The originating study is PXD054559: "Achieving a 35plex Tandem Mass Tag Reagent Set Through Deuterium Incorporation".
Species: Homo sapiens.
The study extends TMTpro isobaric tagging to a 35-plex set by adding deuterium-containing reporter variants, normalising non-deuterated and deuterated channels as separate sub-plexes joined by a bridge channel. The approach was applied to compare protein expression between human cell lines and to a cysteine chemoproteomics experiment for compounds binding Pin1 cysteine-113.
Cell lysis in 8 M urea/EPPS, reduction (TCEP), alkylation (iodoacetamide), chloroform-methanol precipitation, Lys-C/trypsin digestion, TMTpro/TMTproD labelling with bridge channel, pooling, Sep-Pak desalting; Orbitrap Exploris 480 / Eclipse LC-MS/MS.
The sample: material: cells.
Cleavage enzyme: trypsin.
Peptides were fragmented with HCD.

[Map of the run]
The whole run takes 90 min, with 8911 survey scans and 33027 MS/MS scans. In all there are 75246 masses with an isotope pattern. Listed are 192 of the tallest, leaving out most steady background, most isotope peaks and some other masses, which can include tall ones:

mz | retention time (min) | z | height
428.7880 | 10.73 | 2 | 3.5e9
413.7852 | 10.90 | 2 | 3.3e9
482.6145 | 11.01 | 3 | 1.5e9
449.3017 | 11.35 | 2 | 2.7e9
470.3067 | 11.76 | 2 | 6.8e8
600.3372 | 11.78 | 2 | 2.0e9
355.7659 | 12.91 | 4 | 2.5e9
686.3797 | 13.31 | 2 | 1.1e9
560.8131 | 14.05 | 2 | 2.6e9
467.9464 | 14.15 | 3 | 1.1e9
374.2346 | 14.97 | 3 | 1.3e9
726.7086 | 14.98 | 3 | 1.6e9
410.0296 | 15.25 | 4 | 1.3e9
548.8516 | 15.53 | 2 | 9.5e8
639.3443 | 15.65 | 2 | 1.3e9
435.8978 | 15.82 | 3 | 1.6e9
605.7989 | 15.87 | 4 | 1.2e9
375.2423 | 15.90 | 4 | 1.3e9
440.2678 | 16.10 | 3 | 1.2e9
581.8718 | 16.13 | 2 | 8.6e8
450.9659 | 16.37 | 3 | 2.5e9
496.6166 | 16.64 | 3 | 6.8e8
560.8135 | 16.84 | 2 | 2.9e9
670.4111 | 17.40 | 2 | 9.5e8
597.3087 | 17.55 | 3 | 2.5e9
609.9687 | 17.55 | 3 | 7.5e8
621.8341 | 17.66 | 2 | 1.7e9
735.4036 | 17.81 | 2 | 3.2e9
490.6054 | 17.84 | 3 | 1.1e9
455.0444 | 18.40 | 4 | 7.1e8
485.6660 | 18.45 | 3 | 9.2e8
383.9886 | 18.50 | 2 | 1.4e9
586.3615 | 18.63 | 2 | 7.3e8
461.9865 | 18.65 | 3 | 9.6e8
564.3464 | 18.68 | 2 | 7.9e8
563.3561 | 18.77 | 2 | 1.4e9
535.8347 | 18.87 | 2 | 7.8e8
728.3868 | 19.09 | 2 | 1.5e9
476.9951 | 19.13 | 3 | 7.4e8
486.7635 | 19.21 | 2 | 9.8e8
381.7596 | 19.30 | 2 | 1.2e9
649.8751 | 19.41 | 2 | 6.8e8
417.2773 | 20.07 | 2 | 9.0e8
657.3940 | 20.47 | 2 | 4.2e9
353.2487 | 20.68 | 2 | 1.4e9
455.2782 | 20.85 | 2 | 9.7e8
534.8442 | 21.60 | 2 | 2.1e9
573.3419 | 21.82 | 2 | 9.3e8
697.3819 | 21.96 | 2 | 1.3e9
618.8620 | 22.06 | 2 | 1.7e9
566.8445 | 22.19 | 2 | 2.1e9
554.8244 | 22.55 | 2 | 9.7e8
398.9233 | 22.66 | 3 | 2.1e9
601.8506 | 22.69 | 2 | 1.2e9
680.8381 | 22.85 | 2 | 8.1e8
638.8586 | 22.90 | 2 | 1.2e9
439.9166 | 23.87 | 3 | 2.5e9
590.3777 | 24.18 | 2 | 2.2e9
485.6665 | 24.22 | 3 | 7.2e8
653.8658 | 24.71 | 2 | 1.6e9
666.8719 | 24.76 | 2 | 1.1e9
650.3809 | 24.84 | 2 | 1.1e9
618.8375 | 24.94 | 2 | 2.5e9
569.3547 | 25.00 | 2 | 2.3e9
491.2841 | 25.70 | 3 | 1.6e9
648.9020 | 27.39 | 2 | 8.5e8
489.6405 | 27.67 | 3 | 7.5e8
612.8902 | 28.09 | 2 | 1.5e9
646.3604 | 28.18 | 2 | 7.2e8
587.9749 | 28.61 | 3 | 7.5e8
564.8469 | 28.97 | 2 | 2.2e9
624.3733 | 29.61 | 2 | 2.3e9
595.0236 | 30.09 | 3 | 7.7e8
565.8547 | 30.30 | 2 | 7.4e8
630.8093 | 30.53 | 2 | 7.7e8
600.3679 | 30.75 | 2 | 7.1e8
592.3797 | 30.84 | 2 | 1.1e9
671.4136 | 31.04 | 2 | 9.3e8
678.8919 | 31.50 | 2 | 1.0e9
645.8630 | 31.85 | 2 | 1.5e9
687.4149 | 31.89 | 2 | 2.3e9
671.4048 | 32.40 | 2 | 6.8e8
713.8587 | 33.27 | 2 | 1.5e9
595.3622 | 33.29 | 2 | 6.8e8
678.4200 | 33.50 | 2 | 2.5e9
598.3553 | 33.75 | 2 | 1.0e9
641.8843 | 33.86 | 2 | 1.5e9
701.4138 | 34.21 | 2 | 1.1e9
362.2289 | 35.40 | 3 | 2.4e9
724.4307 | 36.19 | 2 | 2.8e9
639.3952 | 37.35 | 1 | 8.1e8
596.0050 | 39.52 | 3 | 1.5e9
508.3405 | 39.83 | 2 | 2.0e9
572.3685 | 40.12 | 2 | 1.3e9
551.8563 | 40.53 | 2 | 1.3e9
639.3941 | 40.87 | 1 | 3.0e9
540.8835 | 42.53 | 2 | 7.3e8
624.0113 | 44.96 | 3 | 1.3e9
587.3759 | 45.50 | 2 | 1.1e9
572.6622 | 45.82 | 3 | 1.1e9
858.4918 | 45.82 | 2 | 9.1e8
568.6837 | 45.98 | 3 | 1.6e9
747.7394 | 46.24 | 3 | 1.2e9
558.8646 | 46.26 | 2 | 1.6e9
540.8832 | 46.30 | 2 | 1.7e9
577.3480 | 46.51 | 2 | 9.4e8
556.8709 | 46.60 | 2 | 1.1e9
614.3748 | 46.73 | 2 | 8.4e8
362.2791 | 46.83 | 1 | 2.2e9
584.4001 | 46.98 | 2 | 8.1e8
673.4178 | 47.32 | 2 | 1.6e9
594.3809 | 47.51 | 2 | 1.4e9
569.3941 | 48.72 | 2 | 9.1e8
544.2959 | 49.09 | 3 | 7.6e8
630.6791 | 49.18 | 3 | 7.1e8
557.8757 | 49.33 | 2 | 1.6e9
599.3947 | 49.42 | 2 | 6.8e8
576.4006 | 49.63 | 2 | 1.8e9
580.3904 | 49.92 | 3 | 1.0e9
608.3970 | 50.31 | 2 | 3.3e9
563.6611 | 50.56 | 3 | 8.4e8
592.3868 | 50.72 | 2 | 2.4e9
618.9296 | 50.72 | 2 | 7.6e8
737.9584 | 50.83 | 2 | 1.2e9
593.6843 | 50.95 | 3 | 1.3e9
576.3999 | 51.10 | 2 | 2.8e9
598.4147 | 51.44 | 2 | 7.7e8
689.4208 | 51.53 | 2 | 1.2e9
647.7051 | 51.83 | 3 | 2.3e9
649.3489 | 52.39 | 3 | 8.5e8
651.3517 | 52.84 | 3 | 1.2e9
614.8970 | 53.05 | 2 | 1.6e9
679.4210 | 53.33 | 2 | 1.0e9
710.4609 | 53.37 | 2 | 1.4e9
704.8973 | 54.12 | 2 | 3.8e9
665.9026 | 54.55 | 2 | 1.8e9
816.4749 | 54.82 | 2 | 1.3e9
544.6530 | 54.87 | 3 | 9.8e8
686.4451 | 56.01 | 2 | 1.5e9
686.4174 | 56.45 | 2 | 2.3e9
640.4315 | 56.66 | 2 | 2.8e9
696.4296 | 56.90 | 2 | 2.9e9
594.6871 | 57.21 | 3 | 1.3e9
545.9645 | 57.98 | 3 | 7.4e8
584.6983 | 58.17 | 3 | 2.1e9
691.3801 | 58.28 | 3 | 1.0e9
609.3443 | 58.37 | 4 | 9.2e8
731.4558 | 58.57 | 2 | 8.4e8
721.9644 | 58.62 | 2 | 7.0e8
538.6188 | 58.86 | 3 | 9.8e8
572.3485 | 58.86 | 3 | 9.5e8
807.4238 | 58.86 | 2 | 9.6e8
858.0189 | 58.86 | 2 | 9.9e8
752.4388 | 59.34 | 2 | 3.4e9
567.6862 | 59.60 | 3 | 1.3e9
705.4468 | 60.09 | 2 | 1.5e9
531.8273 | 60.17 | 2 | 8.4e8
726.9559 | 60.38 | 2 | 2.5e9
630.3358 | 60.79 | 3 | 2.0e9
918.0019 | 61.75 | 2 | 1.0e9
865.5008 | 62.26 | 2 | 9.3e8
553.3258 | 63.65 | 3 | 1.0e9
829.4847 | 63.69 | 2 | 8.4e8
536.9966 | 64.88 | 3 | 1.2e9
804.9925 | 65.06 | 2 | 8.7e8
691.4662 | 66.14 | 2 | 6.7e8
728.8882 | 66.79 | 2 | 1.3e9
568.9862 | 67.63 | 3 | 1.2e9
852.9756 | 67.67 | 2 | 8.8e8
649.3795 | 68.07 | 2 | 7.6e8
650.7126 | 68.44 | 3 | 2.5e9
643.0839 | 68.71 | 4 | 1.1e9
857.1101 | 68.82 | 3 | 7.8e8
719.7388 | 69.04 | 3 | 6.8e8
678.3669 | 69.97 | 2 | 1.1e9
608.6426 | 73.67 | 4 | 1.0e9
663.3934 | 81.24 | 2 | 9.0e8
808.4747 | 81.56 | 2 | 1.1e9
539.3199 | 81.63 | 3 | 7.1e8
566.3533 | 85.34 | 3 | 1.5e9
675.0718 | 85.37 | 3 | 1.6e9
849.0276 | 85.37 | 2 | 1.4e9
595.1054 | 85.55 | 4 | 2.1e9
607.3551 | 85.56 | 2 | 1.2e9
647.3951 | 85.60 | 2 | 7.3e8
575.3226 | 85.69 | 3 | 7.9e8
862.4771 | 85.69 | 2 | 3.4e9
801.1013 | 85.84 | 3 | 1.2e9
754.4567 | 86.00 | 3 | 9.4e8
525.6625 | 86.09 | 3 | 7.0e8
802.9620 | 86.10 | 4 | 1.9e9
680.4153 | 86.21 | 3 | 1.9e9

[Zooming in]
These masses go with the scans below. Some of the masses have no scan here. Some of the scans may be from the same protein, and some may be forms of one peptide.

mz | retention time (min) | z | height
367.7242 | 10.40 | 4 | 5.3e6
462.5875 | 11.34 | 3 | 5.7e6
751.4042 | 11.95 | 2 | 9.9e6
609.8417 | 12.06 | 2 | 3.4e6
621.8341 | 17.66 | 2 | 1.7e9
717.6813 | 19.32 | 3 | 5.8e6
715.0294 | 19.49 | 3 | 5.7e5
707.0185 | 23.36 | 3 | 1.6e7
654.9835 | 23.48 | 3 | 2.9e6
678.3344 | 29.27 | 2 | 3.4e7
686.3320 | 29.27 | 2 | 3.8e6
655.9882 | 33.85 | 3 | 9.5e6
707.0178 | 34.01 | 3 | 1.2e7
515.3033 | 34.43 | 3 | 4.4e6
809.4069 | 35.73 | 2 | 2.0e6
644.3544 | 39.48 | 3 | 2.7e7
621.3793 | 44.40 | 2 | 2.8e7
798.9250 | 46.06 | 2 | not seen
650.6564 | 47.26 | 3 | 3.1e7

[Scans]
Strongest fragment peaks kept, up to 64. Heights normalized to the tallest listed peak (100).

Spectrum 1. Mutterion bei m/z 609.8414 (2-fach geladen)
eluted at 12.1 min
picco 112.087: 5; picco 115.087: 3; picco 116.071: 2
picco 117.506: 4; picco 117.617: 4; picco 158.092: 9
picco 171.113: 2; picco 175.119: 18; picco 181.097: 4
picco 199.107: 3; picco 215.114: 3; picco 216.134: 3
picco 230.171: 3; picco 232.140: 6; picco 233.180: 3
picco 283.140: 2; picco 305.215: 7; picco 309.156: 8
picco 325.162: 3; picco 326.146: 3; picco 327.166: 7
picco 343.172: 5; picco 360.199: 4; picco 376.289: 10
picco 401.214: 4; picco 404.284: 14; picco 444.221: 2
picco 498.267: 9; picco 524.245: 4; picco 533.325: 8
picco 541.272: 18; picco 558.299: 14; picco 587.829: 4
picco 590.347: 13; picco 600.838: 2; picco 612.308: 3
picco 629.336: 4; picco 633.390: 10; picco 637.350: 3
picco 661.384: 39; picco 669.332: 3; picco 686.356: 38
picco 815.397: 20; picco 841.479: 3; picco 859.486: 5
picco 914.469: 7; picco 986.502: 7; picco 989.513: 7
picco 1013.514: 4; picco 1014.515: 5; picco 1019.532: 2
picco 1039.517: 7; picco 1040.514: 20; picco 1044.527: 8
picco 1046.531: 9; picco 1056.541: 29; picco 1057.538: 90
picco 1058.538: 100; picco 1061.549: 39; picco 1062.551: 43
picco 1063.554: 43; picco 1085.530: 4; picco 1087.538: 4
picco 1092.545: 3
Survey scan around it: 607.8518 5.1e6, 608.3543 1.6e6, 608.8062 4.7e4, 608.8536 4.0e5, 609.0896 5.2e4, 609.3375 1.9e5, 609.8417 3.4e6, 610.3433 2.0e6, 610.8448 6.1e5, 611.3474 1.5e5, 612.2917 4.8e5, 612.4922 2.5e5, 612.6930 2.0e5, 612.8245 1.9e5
Peptide: (tmtpro)-VEGAPTQGR
Assignment confidence: very strong, 99%
From: Ribosome-binding protein 1 (RRBP1, Q9P2E9)
Interpreted peaks: 112.087 (imm(R-NH3)), 158.092 (y1-NH3+), 175.119 (y1+), 215.114 (y2-NH3+), 232.140 (y2+), 305.215 (whole tag), 309.156 (internal-PTQ-H2O), 327.166 (internal-PTQ), 343.172 (y3-NH3+), 360.199 (y3+), 376.289 (a1+), 404.284 (b1+), 444.221 (y4-NH3+), 533.325 (b2+), 541.272 (y5-NH3+), 558.299 (y5+), 590.347 (b3+), 600.838 (prec-H2O++), 612.308 (y6-NH3+), 629.336 (y6+), 633.390 (a4+), 661.384 (b4+), 669.332 (y7-NH3+), 686.356 (y7+), 815.397 (y8+), 841.479 (b6-H2O+), 859.486 (b6+)

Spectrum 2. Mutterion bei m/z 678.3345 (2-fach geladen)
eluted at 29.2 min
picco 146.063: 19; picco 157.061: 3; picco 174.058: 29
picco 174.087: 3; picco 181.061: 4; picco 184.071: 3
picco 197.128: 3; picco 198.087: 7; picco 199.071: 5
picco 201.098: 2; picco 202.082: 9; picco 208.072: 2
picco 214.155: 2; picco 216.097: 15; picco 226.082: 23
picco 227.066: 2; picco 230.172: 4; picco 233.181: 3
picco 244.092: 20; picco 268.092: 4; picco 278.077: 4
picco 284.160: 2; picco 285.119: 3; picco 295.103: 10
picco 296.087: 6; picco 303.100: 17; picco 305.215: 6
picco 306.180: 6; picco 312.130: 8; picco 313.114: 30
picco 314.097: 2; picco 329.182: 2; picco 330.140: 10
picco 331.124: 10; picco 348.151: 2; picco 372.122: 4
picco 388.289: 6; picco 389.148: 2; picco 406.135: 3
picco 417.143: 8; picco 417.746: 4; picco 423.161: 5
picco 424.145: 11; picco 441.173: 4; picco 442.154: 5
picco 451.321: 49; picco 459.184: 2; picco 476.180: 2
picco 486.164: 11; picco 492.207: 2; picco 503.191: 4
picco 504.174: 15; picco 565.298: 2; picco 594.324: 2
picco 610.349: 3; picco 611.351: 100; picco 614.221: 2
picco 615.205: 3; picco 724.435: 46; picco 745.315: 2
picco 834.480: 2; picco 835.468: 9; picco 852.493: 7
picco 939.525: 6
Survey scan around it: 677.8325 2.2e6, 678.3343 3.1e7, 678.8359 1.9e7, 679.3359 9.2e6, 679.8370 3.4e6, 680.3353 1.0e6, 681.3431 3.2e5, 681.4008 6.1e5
Peptide: (ac)-MENSQLC(cam)K(tmtpro)
Assignment confidence: very strong, 99%
From: Heterogeneous nuclear ribonucleoprotein A0 (HNRNPA0, Q13151)
Interpreted peaks: 146.063 (a1+), 174.058 (b1+), 174.087 (internal-NS-CO), 184.071 (internal-NS-H2O), 198.087 (internal-SQ-H2O), 202.082 (internal-NS), 216.097 (internal-SQ), 226.082 (internal-EN-H2O), 244.092 (internal-EN), 303.100 (b2+), 305.215 (whole tag), 312.130 (internal-NSQ-H2O), 313.114 (internal-ENS-H2O), 329.182 (internal-SQL), 330.140 (internal-NSQ), 331.124 (internal-ENS), 389.148 (a3+), 417.143 (b3+), 451.321 (y1+), 459.184 (internal-ENSQ), 476.180 (a4+), 486.164 (b4-H2O+), 504.174 (b4+), 594.324 (y2-NH3+), 611.351 (y2+), 614.221 (b5-H2O+), 615.205 (b5-NH3+), 724.435 (y3+), 745.315 (b6+), 834.480 (y4-H2O+), 835.468 (y4-NH3+), 852.493 (y4+), 939.525 (y5+)

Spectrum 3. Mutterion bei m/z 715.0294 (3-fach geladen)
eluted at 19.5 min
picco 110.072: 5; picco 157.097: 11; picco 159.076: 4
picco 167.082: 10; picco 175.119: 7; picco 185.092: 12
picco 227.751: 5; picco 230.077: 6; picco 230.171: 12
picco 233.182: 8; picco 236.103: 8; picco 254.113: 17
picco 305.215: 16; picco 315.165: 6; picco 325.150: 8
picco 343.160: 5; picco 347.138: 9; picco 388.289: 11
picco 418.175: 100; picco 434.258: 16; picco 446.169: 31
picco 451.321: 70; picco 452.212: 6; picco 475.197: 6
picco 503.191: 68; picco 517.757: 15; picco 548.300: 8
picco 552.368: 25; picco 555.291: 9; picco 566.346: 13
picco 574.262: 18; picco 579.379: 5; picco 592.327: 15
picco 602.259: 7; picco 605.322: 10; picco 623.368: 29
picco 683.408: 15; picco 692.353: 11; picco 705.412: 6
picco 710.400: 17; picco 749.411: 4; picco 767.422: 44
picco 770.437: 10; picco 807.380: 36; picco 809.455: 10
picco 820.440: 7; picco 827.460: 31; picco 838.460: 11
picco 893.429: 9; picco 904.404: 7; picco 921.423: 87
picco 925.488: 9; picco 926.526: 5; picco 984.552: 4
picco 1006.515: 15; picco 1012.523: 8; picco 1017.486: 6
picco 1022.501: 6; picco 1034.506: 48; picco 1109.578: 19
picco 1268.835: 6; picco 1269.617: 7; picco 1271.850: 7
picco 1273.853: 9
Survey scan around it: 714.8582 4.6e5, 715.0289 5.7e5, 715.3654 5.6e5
Peptide: (tmtpro)-ENGSDNLPSSAGSGDK(tmtpro)
Assignment confidence: very strong, 99%
From: Tumor protein D54 (TPD52L2, O43399)
Interpreted peaks: 157.097 (internal-PS-CO), 159.076 (internal-SA), 167.082 (internal-PS-H2O), 185.092 (internal-PS), 230.077 (internal-DN), 305.215 (whole tag), 343.160 (internal-DNL), 434.258 (b1+), 451.321 (y1+), 548.300 (b2+), 555.291 (y9++), 566.346 (y2+), 605.322 (b3+), 623.368 (y3+), 692.353 (b4+), 710.400 (y4+), 749.411 (y5-H2O+), 767.422 (y5+), 807.380 (b5+), 820.440 (y6-H2O+), 838.460 (y6+), 893.429 (a6+), 904.404 (b6-NH3+), 921.423 (b6+), 925.488 (y7+), 1006.515 (a7+), 1012.523 (y8+), 1017.486 (b7-NH3+), 1034.506 (b7+), 1109.578 (y9+)

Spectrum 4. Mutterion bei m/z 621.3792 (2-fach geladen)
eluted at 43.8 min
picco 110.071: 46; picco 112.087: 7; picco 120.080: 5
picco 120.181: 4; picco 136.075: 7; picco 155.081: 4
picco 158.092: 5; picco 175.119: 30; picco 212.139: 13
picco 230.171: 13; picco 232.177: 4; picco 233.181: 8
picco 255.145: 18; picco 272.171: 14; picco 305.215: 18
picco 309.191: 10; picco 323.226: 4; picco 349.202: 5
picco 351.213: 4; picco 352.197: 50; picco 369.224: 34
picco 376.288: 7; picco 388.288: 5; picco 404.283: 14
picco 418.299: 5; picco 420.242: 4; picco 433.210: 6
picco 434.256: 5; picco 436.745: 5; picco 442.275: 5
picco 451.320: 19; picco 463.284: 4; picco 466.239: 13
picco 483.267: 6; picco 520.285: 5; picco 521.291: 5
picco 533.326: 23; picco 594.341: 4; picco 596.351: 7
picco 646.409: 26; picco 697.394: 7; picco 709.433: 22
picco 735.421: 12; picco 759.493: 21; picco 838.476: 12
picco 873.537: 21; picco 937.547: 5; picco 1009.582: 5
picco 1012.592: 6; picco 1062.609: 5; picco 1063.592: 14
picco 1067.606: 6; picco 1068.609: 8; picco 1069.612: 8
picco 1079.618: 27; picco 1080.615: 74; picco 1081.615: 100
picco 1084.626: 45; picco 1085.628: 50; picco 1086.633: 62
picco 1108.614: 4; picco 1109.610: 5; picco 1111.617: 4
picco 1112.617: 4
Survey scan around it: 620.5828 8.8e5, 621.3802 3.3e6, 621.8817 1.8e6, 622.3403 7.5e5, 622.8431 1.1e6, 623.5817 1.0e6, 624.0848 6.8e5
Peptide: (tmtpro)-VEILNPPR
Assignment confidence: very strong, 99%
From: Ubiquitin-like domain-containing CTD phosphatase 1 (UBLCP1, Q8WVY7)
Interpreted peaks: 112.087 (imm(R-NH3)), 158.092 (y1-NH3+), 175.119 (y1+), 255.145 (y2-NH3+), 272.171 (y2+), 305.215 (whole tag), 351.213 (y3-H2O+), 352.197 (y3-NH3+), 369.224 (y3+), 376.288 (a1+), 404.283 (b1+), 466.239 (y4-NH3+), 483.267 (y4+), 533.326 (b2+), 596.351 (y5+), 646.409 (b3+), 709.433 (y6+), 759.493 (b4+), 838.476 (y7+), 873.537 (b5+)

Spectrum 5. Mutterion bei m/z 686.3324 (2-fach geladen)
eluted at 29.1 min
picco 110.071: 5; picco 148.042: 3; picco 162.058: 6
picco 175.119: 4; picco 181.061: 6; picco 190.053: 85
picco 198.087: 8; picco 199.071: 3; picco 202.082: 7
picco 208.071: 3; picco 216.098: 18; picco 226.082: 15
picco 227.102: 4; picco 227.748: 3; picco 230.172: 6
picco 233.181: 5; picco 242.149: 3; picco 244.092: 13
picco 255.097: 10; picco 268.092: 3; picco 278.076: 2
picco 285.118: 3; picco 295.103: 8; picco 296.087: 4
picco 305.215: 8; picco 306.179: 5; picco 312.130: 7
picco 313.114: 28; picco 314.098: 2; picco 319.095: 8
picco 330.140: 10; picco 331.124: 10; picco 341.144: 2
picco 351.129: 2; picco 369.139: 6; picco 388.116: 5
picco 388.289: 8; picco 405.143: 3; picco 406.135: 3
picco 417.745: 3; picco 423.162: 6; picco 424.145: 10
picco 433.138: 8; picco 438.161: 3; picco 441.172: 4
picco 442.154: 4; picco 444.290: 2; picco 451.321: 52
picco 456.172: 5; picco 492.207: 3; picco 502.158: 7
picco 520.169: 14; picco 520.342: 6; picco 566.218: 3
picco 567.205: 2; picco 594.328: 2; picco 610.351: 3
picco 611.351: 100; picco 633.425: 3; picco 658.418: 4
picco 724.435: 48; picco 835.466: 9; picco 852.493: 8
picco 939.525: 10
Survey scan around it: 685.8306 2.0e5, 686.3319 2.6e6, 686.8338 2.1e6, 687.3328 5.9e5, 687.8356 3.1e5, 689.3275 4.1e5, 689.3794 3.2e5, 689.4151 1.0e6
Compared with scan 2, this peptide measures about 16.00 Da heavier. The peaks in common include that scan's y1+, y2+, y3+, y4+ and y5+. Shifted by that mass: that scan's b1+ to 190.053, b2+ to 319.095, b3+ to 433.138, b4+ to 520.169.
Peptide: (ac)-M(ox)ENSQLC(cam)K(tmtpro)
Assignment confidence: very strong, 99%
From: Heterogeneous nuclear ribonucleoprotein A0 (HNRNPA0, Q13151)
Interpreted peaks: 162.058 (a1+), 190.053 (b1+), 198.087 (internal-SQ-H2O), 202.082 (internal-NS), 216.098 (internal-SQ), 226.082 (internal-EN-H2O), 242.149 (internal-QL), 244.092 (internal-EN), 255.097 (b2-CH4SO+), 305.215 (whole tag), 312.130 (internal-NSQ-H2O), 313.114 (internal-ENS-H2O), 319.095 (b2+), 330.140 (internal-NSQ), 331.124 (internal-ENS), 369.139 (b3-CH4SO+), 405.143 (a3+), 433.138 (b3+), 451.321 (y1+), 456.172 (b4-CH4SO+), 502.158 (b4-H2O+), 520.169 (b4+), 594.328 (y2-NH3+), 611.351 (y2+), 724.435 (y3+), 835.466 (y4-NH3+), 852.493 (y4+), 939.525 (y5+)

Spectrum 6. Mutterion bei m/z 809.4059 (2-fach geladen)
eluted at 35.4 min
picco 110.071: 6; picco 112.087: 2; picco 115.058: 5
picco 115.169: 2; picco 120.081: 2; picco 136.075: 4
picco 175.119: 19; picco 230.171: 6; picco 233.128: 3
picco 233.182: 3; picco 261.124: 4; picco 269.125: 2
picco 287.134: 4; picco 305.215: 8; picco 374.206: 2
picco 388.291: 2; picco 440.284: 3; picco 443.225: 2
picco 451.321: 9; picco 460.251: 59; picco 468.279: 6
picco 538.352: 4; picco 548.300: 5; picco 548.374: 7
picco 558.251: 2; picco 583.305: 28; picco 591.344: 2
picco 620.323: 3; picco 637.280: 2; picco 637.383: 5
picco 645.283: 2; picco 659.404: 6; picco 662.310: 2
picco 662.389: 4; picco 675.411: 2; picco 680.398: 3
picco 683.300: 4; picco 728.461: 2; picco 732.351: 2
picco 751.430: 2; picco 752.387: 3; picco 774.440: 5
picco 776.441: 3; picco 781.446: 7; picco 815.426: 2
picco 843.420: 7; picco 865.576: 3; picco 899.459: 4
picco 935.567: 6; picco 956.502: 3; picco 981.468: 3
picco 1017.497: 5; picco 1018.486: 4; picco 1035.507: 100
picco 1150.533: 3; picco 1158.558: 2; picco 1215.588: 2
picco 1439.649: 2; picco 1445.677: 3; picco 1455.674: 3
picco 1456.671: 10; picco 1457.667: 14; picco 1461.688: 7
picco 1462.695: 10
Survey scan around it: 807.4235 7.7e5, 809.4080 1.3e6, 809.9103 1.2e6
Peptide: (tmtpro)-YDPYLSDGVER
Assignment confidence: very strong, 99%
From: C-terminal-binding protein 1 (CTBP1, Q13363)
Interpreted peaks: 112.087 (imm(R-NH3)), 136.075 (imm(Y)), 175.119 (y1+), 233.128 (internal-PY-CO), 261.124 (internal-PY), 287.134 (y2-NH3+), 305.215 (whole tag), 374.206 (internal-PYL), 440.284 (a1+), 443.225 (y4-NH3+), 460.251 (y4+), 468.279 (b1+), 558.251 (y5-NH3+), 583.305 (b2+), 645.283 (y6-NH3+), 662.310 (y6+), 815.426 (a4+), 843.420 (b4+), 956.502 (b5+), 1017.497 (y9-H2O+), 1018.486 (y9-NH3+), 1035.507 (y9+), 1150.533 (y10+), 1158.558 (b7+), 1215.588 (b8+)

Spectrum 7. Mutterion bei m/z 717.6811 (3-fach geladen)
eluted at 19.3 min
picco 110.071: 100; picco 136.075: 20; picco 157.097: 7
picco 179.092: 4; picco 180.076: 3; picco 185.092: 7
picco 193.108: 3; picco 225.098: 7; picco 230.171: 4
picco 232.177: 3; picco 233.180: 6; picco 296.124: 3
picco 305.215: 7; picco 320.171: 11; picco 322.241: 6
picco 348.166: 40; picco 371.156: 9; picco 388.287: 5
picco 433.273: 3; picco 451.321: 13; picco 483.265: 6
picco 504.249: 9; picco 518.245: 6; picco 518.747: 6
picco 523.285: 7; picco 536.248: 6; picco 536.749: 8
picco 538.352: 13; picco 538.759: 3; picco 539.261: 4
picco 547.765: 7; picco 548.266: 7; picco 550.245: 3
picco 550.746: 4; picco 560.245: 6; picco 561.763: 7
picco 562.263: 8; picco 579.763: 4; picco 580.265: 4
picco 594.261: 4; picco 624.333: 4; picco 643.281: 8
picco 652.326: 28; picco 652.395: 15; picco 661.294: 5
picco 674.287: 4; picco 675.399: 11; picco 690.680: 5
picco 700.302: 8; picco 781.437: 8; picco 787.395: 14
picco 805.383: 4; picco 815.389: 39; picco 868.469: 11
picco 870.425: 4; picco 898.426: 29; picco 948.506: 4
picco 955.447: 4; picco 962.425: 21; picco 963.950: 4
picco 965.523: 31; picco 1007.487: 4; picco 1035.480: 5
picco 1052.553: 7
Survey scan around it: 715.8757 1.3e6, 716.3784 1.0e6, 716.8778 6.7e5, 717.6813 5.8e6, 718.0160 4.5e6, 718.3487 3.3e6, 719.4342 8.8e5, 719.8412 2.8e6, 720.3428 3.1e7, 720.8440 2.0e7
Peptide: (tmtpro)-W(diox)EYM(ox)HSPSENSK(tmtpro)
Assignment confidence: strong, 90%
From: Oxygen-dependent coproporphyrinogen-III oxidase, mitochondrial (CPOX, P36551)
Interpreted peaks: 110.071 (imm(H)), 136.075 (imm(Y)), 157.097 (internal-SP-CO), 185.092 (internal-SP), 225.098 (internal-HS), 305.215 (whole tag), 451.321 (y1+), 483.265 (y6++), 523.285 (b1+), 538.352 (y2+), 550.245 (b5++), 550.746 (b5++ iso1), 624.333 (a2+), 652.326 (b2+), 652.395 (y3+), 781.437 (y4+), 787.395 (a3+), 815.389 (b3+), 868.469 (y5+), 898.426 (b4-CH4SO+), 962.425 (b4+), 965.523 (y6+), 1035.480 (b5-CH4SO+), 1052.553 (y7+)

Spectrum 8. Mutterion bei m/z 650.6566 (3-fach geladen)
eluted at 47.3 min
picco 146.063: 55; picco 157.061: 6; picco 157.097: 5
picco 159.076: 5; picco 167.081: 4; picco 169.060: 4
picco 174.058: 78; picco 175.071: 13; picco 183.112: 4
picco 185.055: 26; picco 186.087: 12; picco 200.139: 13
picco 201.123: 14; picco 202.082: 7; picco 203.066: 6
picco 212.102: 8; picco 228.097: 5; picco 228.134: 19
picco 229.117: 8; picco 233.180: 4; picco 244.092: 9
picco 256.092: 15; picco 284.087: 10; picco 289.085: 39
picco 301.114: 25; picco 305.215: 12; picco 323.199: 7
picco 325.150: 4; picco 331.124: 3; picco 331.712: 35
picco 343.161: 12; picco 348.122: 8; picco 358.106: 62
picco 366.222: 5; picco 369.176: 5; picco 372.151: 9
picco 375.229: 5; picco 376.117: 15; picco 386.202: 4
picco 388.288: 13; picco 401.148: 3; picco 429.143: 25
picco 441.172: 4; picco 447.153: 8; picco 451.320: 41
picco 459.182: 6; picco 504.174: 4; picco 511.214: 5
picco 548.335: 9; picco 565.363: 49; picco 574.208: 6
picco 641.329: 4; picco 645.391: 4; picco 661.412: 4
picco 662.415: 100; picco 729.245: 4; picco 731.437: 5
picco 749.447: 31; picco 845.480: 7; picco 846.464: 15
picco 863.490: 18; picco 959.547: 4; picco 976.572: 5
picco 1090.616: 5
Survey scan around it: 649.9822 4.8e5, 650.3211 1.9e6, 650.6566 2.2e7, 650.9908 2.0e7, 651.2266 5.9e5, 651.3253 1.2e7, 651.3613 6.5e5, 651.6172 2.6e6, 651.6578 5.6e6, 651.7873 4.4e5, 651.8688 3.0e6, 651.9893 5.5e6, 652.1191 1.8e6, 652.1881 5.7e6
Peptide: (ac)-MDSAGQDINLNSPNK(tmtpro)
Assignment confidence: very strong, 99%
From: Tumor protein D54 (TPD52L2, O43399)
Interpreted peaks: 146.063 (a1+), 159.076 (internal-SA), 174.058 (b1+), 175.071 (internal-DS-CO), 185.055 (internal-DS-H2O), 186.087 (internal-GQ), 200.139 (internal-IN-CO), 201.123 (internal-DI-CO), 202.082 (internal-NS), 203.066 (internal-DS), 212.102 (internal-PN), 228.134 (internal-IN), 229.117 (internal-DI), 244.092 (internal-QD), 289.085 (b2+), 301.114 (internal-GQD), 305.215 (whole tag), 323.199 (y3-NH3++), 331.124 (internal-DSAG), 331.712 (y3++), 343.161 (internal-DIN), 348.122 (a3+), 358.106 (b3-H2O+), 366.222 (y4-H2O++), 372.151 (internal-AGQD), 375.229 (y4++), 376.117 (b3+), 429.143 (b4-H2O+), 447.153 (b4+), 451.320 (y1+), 504.174 (b5+), 548.335 (y2-NH3+), 565.363 (y2+), 645.391 (y3-NH3+), 662.415 (y3+), 729.245 (b7-H2O+), 731.437 (y4-H2O+), 749.447 (y4+), 845.480 (y5-H2O+), 846.464 (y5-NH3+), 863.490 (y5+), 959.547 (y6-NH3+), 976.572 (y6+), 1090.616 (y7+)

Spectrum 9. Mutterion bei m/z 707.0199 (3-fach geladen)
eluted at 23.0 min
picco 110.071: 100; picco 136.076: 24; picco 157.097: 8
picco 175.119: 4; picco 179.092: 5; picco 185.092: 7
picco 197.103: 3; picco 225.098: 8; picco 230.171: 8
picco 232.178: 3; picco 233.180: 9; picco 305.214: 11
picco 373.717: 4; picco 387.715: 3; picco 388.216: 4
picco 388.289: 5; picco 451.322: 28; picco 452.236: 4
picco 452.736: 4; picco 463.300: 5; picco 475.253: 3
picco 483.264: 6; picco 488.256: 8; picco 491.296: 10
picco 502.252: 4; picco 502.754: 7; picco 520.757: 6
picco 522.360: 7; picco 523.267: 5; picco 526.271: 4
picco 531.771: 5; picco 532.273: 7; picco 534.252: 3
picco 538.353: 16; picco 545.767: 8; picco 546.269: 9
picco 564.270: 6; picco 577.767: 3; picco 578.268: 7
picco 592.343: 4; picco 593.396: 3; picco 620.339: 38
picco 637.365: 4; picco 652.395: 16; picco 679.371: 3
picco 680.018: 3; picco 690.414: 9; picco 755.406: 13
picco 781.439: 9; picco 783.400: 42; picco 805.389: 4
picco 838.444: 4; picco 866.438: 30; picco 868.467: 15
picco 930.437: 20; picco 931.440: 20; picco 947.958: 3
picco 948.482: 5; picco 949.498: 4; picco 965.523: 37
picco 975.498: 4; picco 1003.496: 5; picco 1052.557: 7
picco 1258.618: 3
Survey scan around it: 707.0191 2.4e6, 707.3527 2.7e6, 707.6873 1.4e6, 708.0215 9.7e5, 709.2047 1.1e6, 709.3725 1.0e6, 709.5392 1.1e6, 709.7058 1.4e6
Relative to scan 7, this peptide measures about 31.98 Da lighter. The peaks in common include scan 7's y1+, y2+, y3+, y4+, y5+, y6+, y6++ and y7+. Shifted by that mass, divided by the ion's charge: that scan's b1+ to 491.296, b2+ to 620.339, b3+ to 783.400, b4+ to 930.437, b5++ to 534.252.
Peptide: (tmtpro)-WEYM(ox)HSPSENSK(tmtpro)
Assignment confidence: very strong, 99%
From: Oxygen-dependent coproporphyrinogen-III oxidase, mitochondrial (CPOX, P36551)
Interpreted peaks: 110.071 (imm(H)), 136.076 (imm(Y)), 157.097 (internal-SP-CO), 185.092 (internal-SP), 197.103 (internal-HS-CO), 225.098 (internal-HS), 305.214 (whole tag), 451.322 (y1+), 463.300 (a1+), 483.264 (y6++), 491.296 (b1+), 534.252 (b5++), 538.353 (y2+), 577.767 (b6++), 592.343 (a2+), 620.339 (b2+), 652.395 (y3+), 755.406 (a3+), 781.439 (y4+), 783.400 (b3+), 866.438 (b4-CH4SO+), 868.467 (y5+), 930.437 (b4+), 931.440 (b4+ iso1), 965.523 (y6+), 1003.496 (b5-CH4SO+), 1052.557 (y7+)

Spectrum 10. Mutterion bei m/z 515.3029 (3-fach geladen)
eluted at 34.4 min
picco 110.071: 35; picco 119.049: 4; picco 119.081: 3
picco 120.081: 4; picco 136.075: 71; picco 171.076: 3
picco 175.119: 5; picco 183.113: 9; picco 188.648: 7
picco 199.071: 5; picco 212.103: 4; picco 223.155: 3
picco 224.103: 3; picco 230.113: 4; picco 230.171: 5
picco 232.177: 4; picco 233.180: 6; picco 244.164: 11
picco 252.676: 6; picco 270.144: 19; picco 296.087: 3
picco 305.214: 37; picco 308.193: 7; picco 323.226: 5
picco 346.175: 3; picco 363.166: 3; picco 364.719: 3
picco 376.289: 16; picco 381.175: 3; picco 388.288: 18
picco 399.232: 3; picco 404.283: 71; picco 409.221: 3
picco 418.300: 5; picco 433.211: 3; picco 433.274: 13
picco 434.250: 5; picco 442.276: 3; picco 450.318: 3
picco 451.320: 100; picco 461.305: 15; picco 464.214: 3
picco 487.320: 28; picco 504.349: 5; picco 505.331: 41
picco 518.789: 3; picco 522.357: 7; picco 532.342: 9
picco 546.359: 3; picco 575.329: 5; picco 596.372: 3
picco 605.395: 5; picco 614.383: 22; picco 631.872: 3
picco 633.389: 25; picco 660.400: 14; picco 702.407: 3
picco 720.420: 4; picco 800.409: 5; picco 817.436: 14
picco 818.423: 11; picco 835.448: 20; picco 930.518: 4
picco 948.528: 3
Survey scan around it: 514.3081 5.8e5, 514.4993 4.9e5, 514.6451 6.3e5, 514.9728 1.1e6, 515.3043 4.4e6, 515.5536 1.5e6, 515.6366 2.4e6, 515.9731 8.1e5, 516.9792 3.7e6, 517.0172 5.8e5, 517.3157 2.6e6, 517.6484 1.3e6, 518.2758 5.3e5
Peptide: unidentified

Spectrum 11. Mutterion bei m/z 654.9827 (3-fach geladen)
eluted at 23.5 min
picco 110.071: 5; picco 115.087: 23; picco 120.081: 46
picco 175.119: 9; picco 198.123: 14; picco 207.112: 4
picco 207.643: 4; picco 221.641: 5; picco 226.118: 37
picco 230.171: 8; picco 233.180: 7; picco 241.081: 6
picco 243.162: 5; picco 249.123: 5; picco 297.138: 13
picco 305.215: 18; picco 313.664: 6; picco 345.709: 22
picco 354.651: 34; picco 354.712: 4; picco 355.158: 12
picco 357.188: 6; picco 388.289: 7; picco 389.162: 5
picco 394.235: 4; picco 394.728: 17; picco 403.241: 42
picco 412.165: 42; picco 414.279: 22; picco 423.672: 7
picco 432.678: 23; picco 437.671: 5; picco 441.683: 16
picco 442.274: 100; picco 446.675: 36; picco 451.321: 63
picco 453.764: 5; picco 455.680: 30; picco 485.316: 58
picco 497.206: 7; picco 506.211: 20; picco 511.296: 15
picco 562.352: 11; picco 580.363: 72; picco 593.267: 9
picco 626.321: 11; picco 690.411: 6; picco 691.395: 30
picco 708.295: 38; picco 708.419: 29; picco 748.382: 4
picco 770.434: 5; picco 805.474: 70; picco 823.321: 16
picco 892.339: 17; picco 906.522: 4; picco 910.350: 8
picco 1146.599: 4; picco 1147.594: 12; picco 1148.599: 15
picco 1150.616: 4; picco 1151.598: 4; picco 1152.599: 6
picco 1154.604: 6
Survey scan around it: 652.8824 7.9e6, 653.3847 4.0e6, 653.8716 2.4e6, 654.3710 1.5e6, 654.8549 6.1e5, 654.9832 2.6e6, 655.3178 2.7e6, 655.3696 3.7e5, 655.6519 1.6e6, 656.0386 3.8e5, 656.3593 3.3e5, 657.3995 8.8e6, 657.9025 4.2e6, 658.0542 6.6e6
Peptide: (tmtpro)-HC(triox)DDSFTPQEK(tmtpro)
Assignment confidence: strong, 90%
From: Oxygen-dependent coproporphyrinogen-III oxidase, mitochondrial (CPOX, P36551)
Interpreted peaks: 110.071 (imm(H)), 120.081 (imm(F)), 198.123 (internal-PQ-CO), 221.641 (b1++), 226.118 (internal-PQ), 249.123 (internal-FT), 297.138 (b2++), 305.215 (whole tag), 345.709 (y3-H2O++), 354.651 (b3++), 354.712 (y3++), 355.158 (internal-PQE), 394.235 (y4-H2O++), 394.728 (y4-NH3++), 403.241 (y4++), 412.165 (b4++), 414.279 (a1+), 442.274 (b1+), 446.675 (b5-H2O++), 451.321 (y1+), 453.764 (y5++), 455.680 (b5++), 562.352 (y2-H2O+), 580.363 (y2+), 593.267 (b2+), 690.411 (y3-H2O+), 691.395 (y3-NH3+), 708.295 (b3+), 708.419 (y3+), 805.474 (y4+), 823.321 (b4+), 892.339 (b5-H2O+), 906.522 (y5+), 910.350 (b5+)

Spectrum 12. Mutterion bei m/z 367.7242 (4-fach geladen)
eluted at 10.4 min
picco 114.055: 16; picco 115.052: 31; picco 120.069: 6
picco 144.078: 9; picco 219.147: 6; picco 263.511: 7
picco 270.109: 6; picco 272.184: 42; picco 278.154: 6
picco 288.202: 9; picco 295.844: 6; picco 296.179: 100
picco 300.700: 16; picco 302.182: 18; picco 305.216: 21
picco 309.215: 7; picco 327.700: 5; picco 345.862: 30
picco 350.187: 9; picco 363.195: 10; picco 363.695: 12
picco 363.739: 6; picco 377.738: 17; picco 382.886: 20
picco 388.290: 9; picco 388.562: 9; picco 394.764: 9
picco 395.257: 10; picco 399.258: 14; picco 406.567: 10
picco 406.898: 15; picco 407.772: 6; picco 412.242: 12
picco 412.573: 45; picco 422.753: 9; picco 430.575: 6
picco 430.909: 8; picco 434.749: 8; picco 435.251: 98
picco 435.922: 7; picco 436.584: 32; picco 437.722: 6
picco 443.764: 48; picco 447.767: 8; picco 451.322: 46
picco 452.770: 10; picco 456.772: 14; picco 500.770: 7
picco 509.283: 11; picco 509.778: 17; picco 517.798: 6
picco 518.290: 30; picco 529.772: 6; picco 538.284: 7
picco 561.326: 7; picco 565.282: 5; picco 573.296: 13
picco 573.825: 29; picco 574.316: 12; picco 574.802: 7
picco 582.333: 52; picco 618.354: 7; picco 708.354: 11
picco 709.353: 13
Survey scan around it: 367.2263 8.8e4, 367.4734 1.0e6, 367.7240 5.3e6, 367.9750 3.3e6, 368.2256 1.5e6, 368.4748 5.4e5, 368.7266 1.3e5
Peptide: unassigned

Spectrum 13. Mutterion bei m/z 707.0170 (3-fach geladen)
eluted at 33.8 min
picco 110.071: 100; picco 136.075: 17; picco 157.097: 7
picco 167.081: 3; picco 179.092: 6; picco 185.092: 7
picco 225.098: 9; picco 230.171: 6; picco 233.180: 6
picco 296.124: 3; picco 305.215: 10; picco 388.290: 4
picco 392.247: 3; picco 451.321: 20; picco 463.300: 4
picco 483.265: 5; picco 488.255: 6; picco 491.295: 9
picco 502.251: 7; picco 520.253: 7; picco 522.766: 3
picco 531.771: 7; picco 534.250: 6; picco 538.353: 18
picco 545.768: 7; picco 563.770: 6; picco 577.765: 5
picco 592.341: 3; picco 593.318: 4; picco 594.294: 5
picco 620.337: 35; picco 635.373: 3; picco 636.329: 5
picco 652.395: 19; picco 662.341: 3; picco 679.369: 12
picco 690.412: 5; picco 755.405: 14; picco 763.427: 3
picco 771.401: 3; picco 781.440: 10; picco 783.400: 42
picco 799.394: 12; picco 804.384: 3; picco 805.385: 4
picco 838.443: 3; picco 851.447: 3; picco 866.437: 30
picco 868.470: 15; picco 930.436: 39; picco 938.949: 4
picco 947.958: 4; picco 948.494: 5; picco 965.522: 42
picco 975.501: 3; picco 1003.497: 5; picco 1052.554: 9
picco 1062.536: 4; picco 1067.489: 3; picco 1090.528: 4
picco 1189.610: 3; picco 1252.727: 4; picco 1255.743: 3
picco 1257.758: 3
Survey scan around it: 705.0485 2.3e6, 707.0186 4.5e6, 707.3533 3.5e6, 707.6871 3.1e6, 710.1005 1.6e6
The same precursor as scan 9, but 11 min later. Shared peaks include scan 9's y1+, y2+, y3+, y4+, y5+, y6+, y6++ and y7+.
Peptide: (tmtpro)-WEYM(ox)HSPSENSK(tmtpro)
Assignment confidence: very strong, 99%
From: Oxygen-dependent coproporphyrinogen-III oxidase, mitochondrial (CPOX, P36551)
Interpreted peaks: 110.071 (imm(H)), 136.075 (imm(Y)), 157.097 (internal-SP-CO), 167.081 (internal-SP-H2O), 185.092 (internal-SP), 225.098 (internal-HS), 305.215 (whole tag), 451.321 (y1+), 463.300 (a1+), 483.265 (y6++), 491.295 (b1+), 534.250 (b5++), 538.353 (y2+), 577.765 (b6++), 592.341 (a2+), 620.337 (b2+), 635.373 (y3-NH3+), 652.395 (y3+), 755.405 (a3+), 763.427 (y4-H2O+), 781.440 (y4+), 783.400 (b3+), 851.447 (y5-NH3+), 866.437 (b4-CH4SO+), 868.470 (y5+), 930.436 (b4+), 948.494 (y6-NH3+), 965.522 (y6+), 1003.497 (b5-CH4SO+), 1052.554 (y7+), 1067.489 (b5+), 1090.528 (b6-CH4SO+), 1189.610 (y8+)

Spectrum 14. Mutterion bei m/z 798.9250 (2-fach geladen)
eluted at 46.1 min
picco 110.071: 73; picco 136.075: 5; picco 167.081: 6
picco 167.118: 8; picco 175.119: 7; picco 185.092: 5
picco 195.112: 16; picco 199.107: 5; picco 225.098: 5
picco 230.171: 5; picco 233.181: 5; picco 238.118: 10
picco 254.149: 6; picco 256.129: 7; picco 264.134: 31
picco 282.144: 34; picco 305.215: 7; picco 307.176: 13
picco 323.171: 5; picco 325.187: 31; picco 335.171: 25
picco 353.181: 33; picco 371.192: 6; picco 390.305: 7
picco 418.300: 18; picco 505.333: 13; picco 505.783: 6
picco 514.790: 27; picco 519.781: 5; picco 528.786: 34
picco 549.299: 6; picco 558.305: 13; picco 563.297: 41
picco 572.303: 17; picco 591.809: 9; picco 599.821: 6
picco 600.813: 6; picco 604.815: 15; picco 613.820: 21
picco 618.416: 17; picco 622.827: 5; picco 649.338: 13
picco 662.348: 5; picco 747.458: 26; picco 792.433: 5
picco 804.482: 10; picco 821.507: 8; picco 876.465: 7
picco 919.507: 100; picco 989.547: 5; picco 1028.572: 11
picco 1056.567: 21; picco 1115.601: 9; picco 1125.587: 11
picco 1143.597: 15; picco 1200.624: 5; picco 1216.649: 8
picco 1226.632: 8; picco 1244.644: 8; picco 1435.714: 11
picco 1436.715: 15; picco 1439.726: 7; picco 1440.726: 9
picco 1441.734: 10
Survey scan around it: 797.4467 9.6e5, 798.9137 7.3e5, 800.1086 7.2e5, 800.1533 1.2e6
Peptide: (tmtpro)-LEEEALYAAQR
Assignment confidence: strong, 90%
From: AP-1 complex-associated regulatory protein (AP1AR, Q63HQ0)
Interpreted peaks: 136.075 (imm(Y)), 175.119 (y1+), 305.215 (whole tag), 390.305 (a1+), 418.300 (b1+), 792.433 (y7+), 876.465 (b5+), 989.547 (b6+)

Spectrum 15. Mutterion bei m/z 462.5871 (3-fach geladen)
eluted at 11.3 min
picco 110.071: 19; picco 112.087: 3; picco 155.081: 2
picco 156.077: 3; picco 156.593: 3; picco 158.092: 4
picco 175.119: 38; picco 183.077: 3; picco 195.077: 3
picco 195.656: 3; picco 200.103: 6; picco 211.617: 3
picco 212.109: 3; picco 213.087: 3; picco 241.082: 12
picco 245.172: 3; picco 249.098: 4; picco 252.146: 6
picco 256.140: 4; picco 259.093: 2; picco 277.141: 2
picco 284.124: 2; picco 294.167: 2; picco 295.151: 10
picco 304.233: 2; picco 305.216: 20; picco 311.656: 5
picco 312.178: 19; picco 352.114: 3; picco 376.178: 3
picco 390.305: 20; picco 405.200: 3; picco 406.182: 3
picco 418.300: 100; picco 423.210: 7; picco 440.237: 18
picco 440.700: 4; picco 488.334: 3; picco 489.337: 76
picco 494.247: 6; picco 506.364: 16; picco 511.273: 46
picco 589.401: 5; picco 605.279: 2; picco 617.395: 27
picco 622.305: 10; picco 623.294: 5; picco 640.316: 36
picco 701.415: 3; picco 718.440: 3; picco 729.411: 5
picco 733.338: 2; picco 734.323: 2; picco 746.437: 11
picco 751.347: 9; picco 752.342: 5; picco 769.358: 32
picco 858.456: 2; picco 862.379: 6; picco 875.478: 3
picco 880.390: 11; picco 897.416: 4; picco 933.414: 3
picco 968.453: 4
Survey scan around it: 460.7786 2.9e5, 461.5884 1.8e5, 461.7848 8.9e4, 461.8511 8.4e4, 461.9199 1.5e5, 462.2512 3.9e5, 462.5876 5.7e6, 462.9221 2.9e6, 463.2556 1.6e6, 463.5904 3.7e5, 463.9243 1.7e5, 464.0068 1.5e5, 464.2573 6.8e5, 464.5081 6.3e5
Peptide: (tmtpro)-LAQEEAQHR
Assignment confidence: very strong, 99%
From: Alanine--tRNA ligase, mitochondrial (AARS2, Q5JTZ9)
Interpreted peaks: 110.071 (imm(H)), 112.087 (imm(R-NH3)), 156.593 (y2++), 158.092 (y1-NH3+), 175.119 (y1+), 200.103 (internal-AQ), 212.109 (y3-NH3++), 241.082 (internal-EE-H2O), 256.140 (y4++), 259.093 (internal-EE), 294.167 (y2-H2O+), 295.151 (y2-NH3+), 305.216 (whole tag), 311.656 (y5-H2O++), 312.178 (y2+), 376.178 (y6-H2O++), 390.305 (a1+), 418.300 (b1+), 423.210 (y3-NH3+), 440.237 (y3+), 440.700 (y7-NH3++), 489.337 (b2+), 494.247 (y4-NH3+), 511.273 (y4+), 589.401 (a3+), 617.395 (b3+), 622.305 (y5-H2O+), 623.294 (y5-NH3+), 640.316 (y5+), 718.440 (a4+), 729.411 (b4-NH3+), 746.437 (b4+), 751.347 (y6-H2O+), 769.358 (y6+), 858.456 (b5-NH3+), 875.478 (b5+), 880.390 (y7-NH3+), 897.416 (y7+), 968.453 (y8+)

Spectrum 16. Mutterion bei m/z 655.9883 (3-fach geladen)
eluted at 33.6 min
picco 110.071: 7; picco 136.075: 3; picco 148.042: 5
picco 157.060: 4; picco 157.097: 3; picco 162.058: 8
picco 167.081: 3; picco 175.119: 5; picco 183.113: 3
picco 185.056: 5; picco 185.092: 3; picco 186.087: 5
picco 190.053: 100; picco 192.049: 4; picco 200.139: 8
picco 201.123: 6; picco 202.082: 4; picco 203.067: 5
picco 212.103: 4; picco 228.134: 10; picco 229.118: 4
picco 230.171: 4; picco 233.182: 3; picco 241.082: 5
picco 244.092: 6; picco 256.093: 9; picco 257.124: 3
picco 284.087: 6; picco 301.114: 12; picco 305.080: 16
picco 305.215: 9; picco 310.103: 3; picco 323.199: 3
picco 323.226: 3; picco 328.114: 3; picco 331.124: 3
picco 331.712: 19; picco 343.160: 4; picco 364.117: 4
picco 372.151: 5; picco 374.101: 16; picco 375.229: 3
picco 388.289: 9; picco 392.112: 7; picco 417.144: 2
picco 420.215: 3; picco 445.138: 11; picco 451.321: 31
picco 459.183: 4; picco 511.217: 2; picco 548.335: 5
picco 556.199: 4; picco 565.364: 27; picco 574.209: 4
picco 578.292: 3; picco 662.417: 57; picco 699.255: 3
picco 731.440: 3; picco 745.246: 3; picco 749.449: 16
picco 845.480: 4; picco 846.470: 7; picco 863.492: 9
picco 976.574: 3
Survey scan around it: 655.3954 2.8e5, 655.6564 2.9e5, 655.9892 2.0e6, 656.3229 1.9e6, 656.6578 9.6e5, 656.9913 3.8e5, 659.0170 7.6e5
Against scan 8, this peptide measures about 16.00 Da heavier. Shared peaks include that scan's y1+, y2+, y3+, y3++, y4+, y4++, y5+ and y6+. Shifted by that mass: that scan's b1+ to 190.053, b2+ to 305.080, b3+ to 392.112.
Peptide: (ac)-M(ox)DSAGQDINLNSPNK(tmtpro)
Assignment confidence: very strong, 99%
From: Tumor protein D54 (TPD52L2, O43399)
Interpreted peaks: 157.097 (internal-SP-CO), 162.058 (a1+), 167.081 (internal-SP-H2O), 185.056 (internal-DS-H2O), 185.092 (internal-SP), 186.087 (internal-GQ), 190.053 (b1+), 200.139 (internal-IN-CO), 201.123 (internal-DI-CO), 202.082 (internal-NS), 203.067 (internal-DS), 212.103 (internal-PN), 228.134 (internal-IN), 229.118 (internal-DI), 241.082 (b2-CH4SO+), 244.092 (internal-QD), 257.124 (internal-AGQ), 301.114 (internal-GQD), 305.080 (b2+), 305.215 (whole tag), 323.199 (y3-NH3++), 328.114 (b3-CH4SO+), 331.124 (internal-DSAG), 331.712 (y3++), 343.160 (internal-DIN), 364.117 (a3+), 372.151 (internal-AGQD), 374.101 (b3-H2O+), 375.229 (y4++), 392.112 (b3+), 445.138 (b4-H2O+), 451.321 (y1+), 548.335 (y2-NH3+), 565.364 (y2+), 662.417 (y3+), 699.255 (b7-CH4SO+), 731.440 (y4-H2O+), 745.246 (b7-H2O+), 749.449 (y4+), 845.480 (y5-H2O+), 846.470 (y5-NH3+), 863.492 (y5+), 976.574 (y6+)

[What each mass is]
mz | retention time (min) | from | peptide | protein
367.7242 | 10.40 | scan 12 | unlabelled | -
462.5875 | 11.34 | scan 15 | (tmtpro)-LAQEEAQHR | AARS2
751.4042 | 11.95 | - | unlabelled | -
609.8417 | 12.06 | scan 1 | (tmtpro)-VEGAPTQGR | RRBP1
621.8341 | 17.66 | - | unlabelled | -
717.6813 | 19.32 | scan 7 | (tmtpro)-W(diox)EYM(ox)HSPSENSK(tmtpro) | CPOX
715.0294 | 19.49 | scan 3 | (tmtpro)-ENGSDNLPSSAGSGDK(tmtpro) | TPD52L2
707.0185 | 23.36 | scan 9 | (tmtpro)-WEYM(ox)HSPSENSK(tmtpro) | CPOX
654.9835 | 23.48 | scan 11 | (tmtpro)-HC(triox)DDSFTPQEK(tmtpro) | CPOX
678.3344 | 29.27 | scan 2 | (ac)-MENSQLC(cam)K(tmtpro) | HNRNPA0
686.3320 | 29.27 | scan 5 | (ac)-M(ox)ENSQLC(cam)K(tmtpro) | HNRNPA0
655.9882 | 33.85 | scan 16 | (ac)-M(ox)DSAGQDINLNSPNK(tmtpro) | TPD52L2
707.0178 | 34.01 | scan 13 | (tmtpro)-WEYM(ox)HSPSENSK(tmtpro) | CPOX
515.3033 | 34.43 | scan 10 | unlabelled | -
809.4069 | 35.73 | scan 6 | (tmtpro)-YDPYLSDGVER | CTBP1
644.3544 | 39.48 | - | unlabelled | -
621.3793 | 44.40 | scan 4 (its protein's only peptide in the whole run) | (tmtpro)-VEILNPPR | UBLCP1 (rests on one peptide)
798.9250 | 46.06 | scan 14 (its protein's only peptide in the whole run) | (tmtpro)-LEEEALYAAQR | AP1AR (rests on one peptide)
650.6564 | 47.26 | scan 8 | (ac)-MDSAGQDINLNSPNK(tmtpro) | TPD52L2

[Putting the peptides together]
- Scans 3, 8 and 16: 2 peptides of Tumor protein D54 (TPD52L2, O43399). These scans cover residues 1-15 and 183-198 of its 206 residues.
- Scans 7, 9, 11 and 13: 2 peptides of Oxygen-dependent coproporphyrinogen-III oxidase, mitochondrial (CPOX, P36551). These scans cover residues 372-382 and 427-438 of its 454 residues.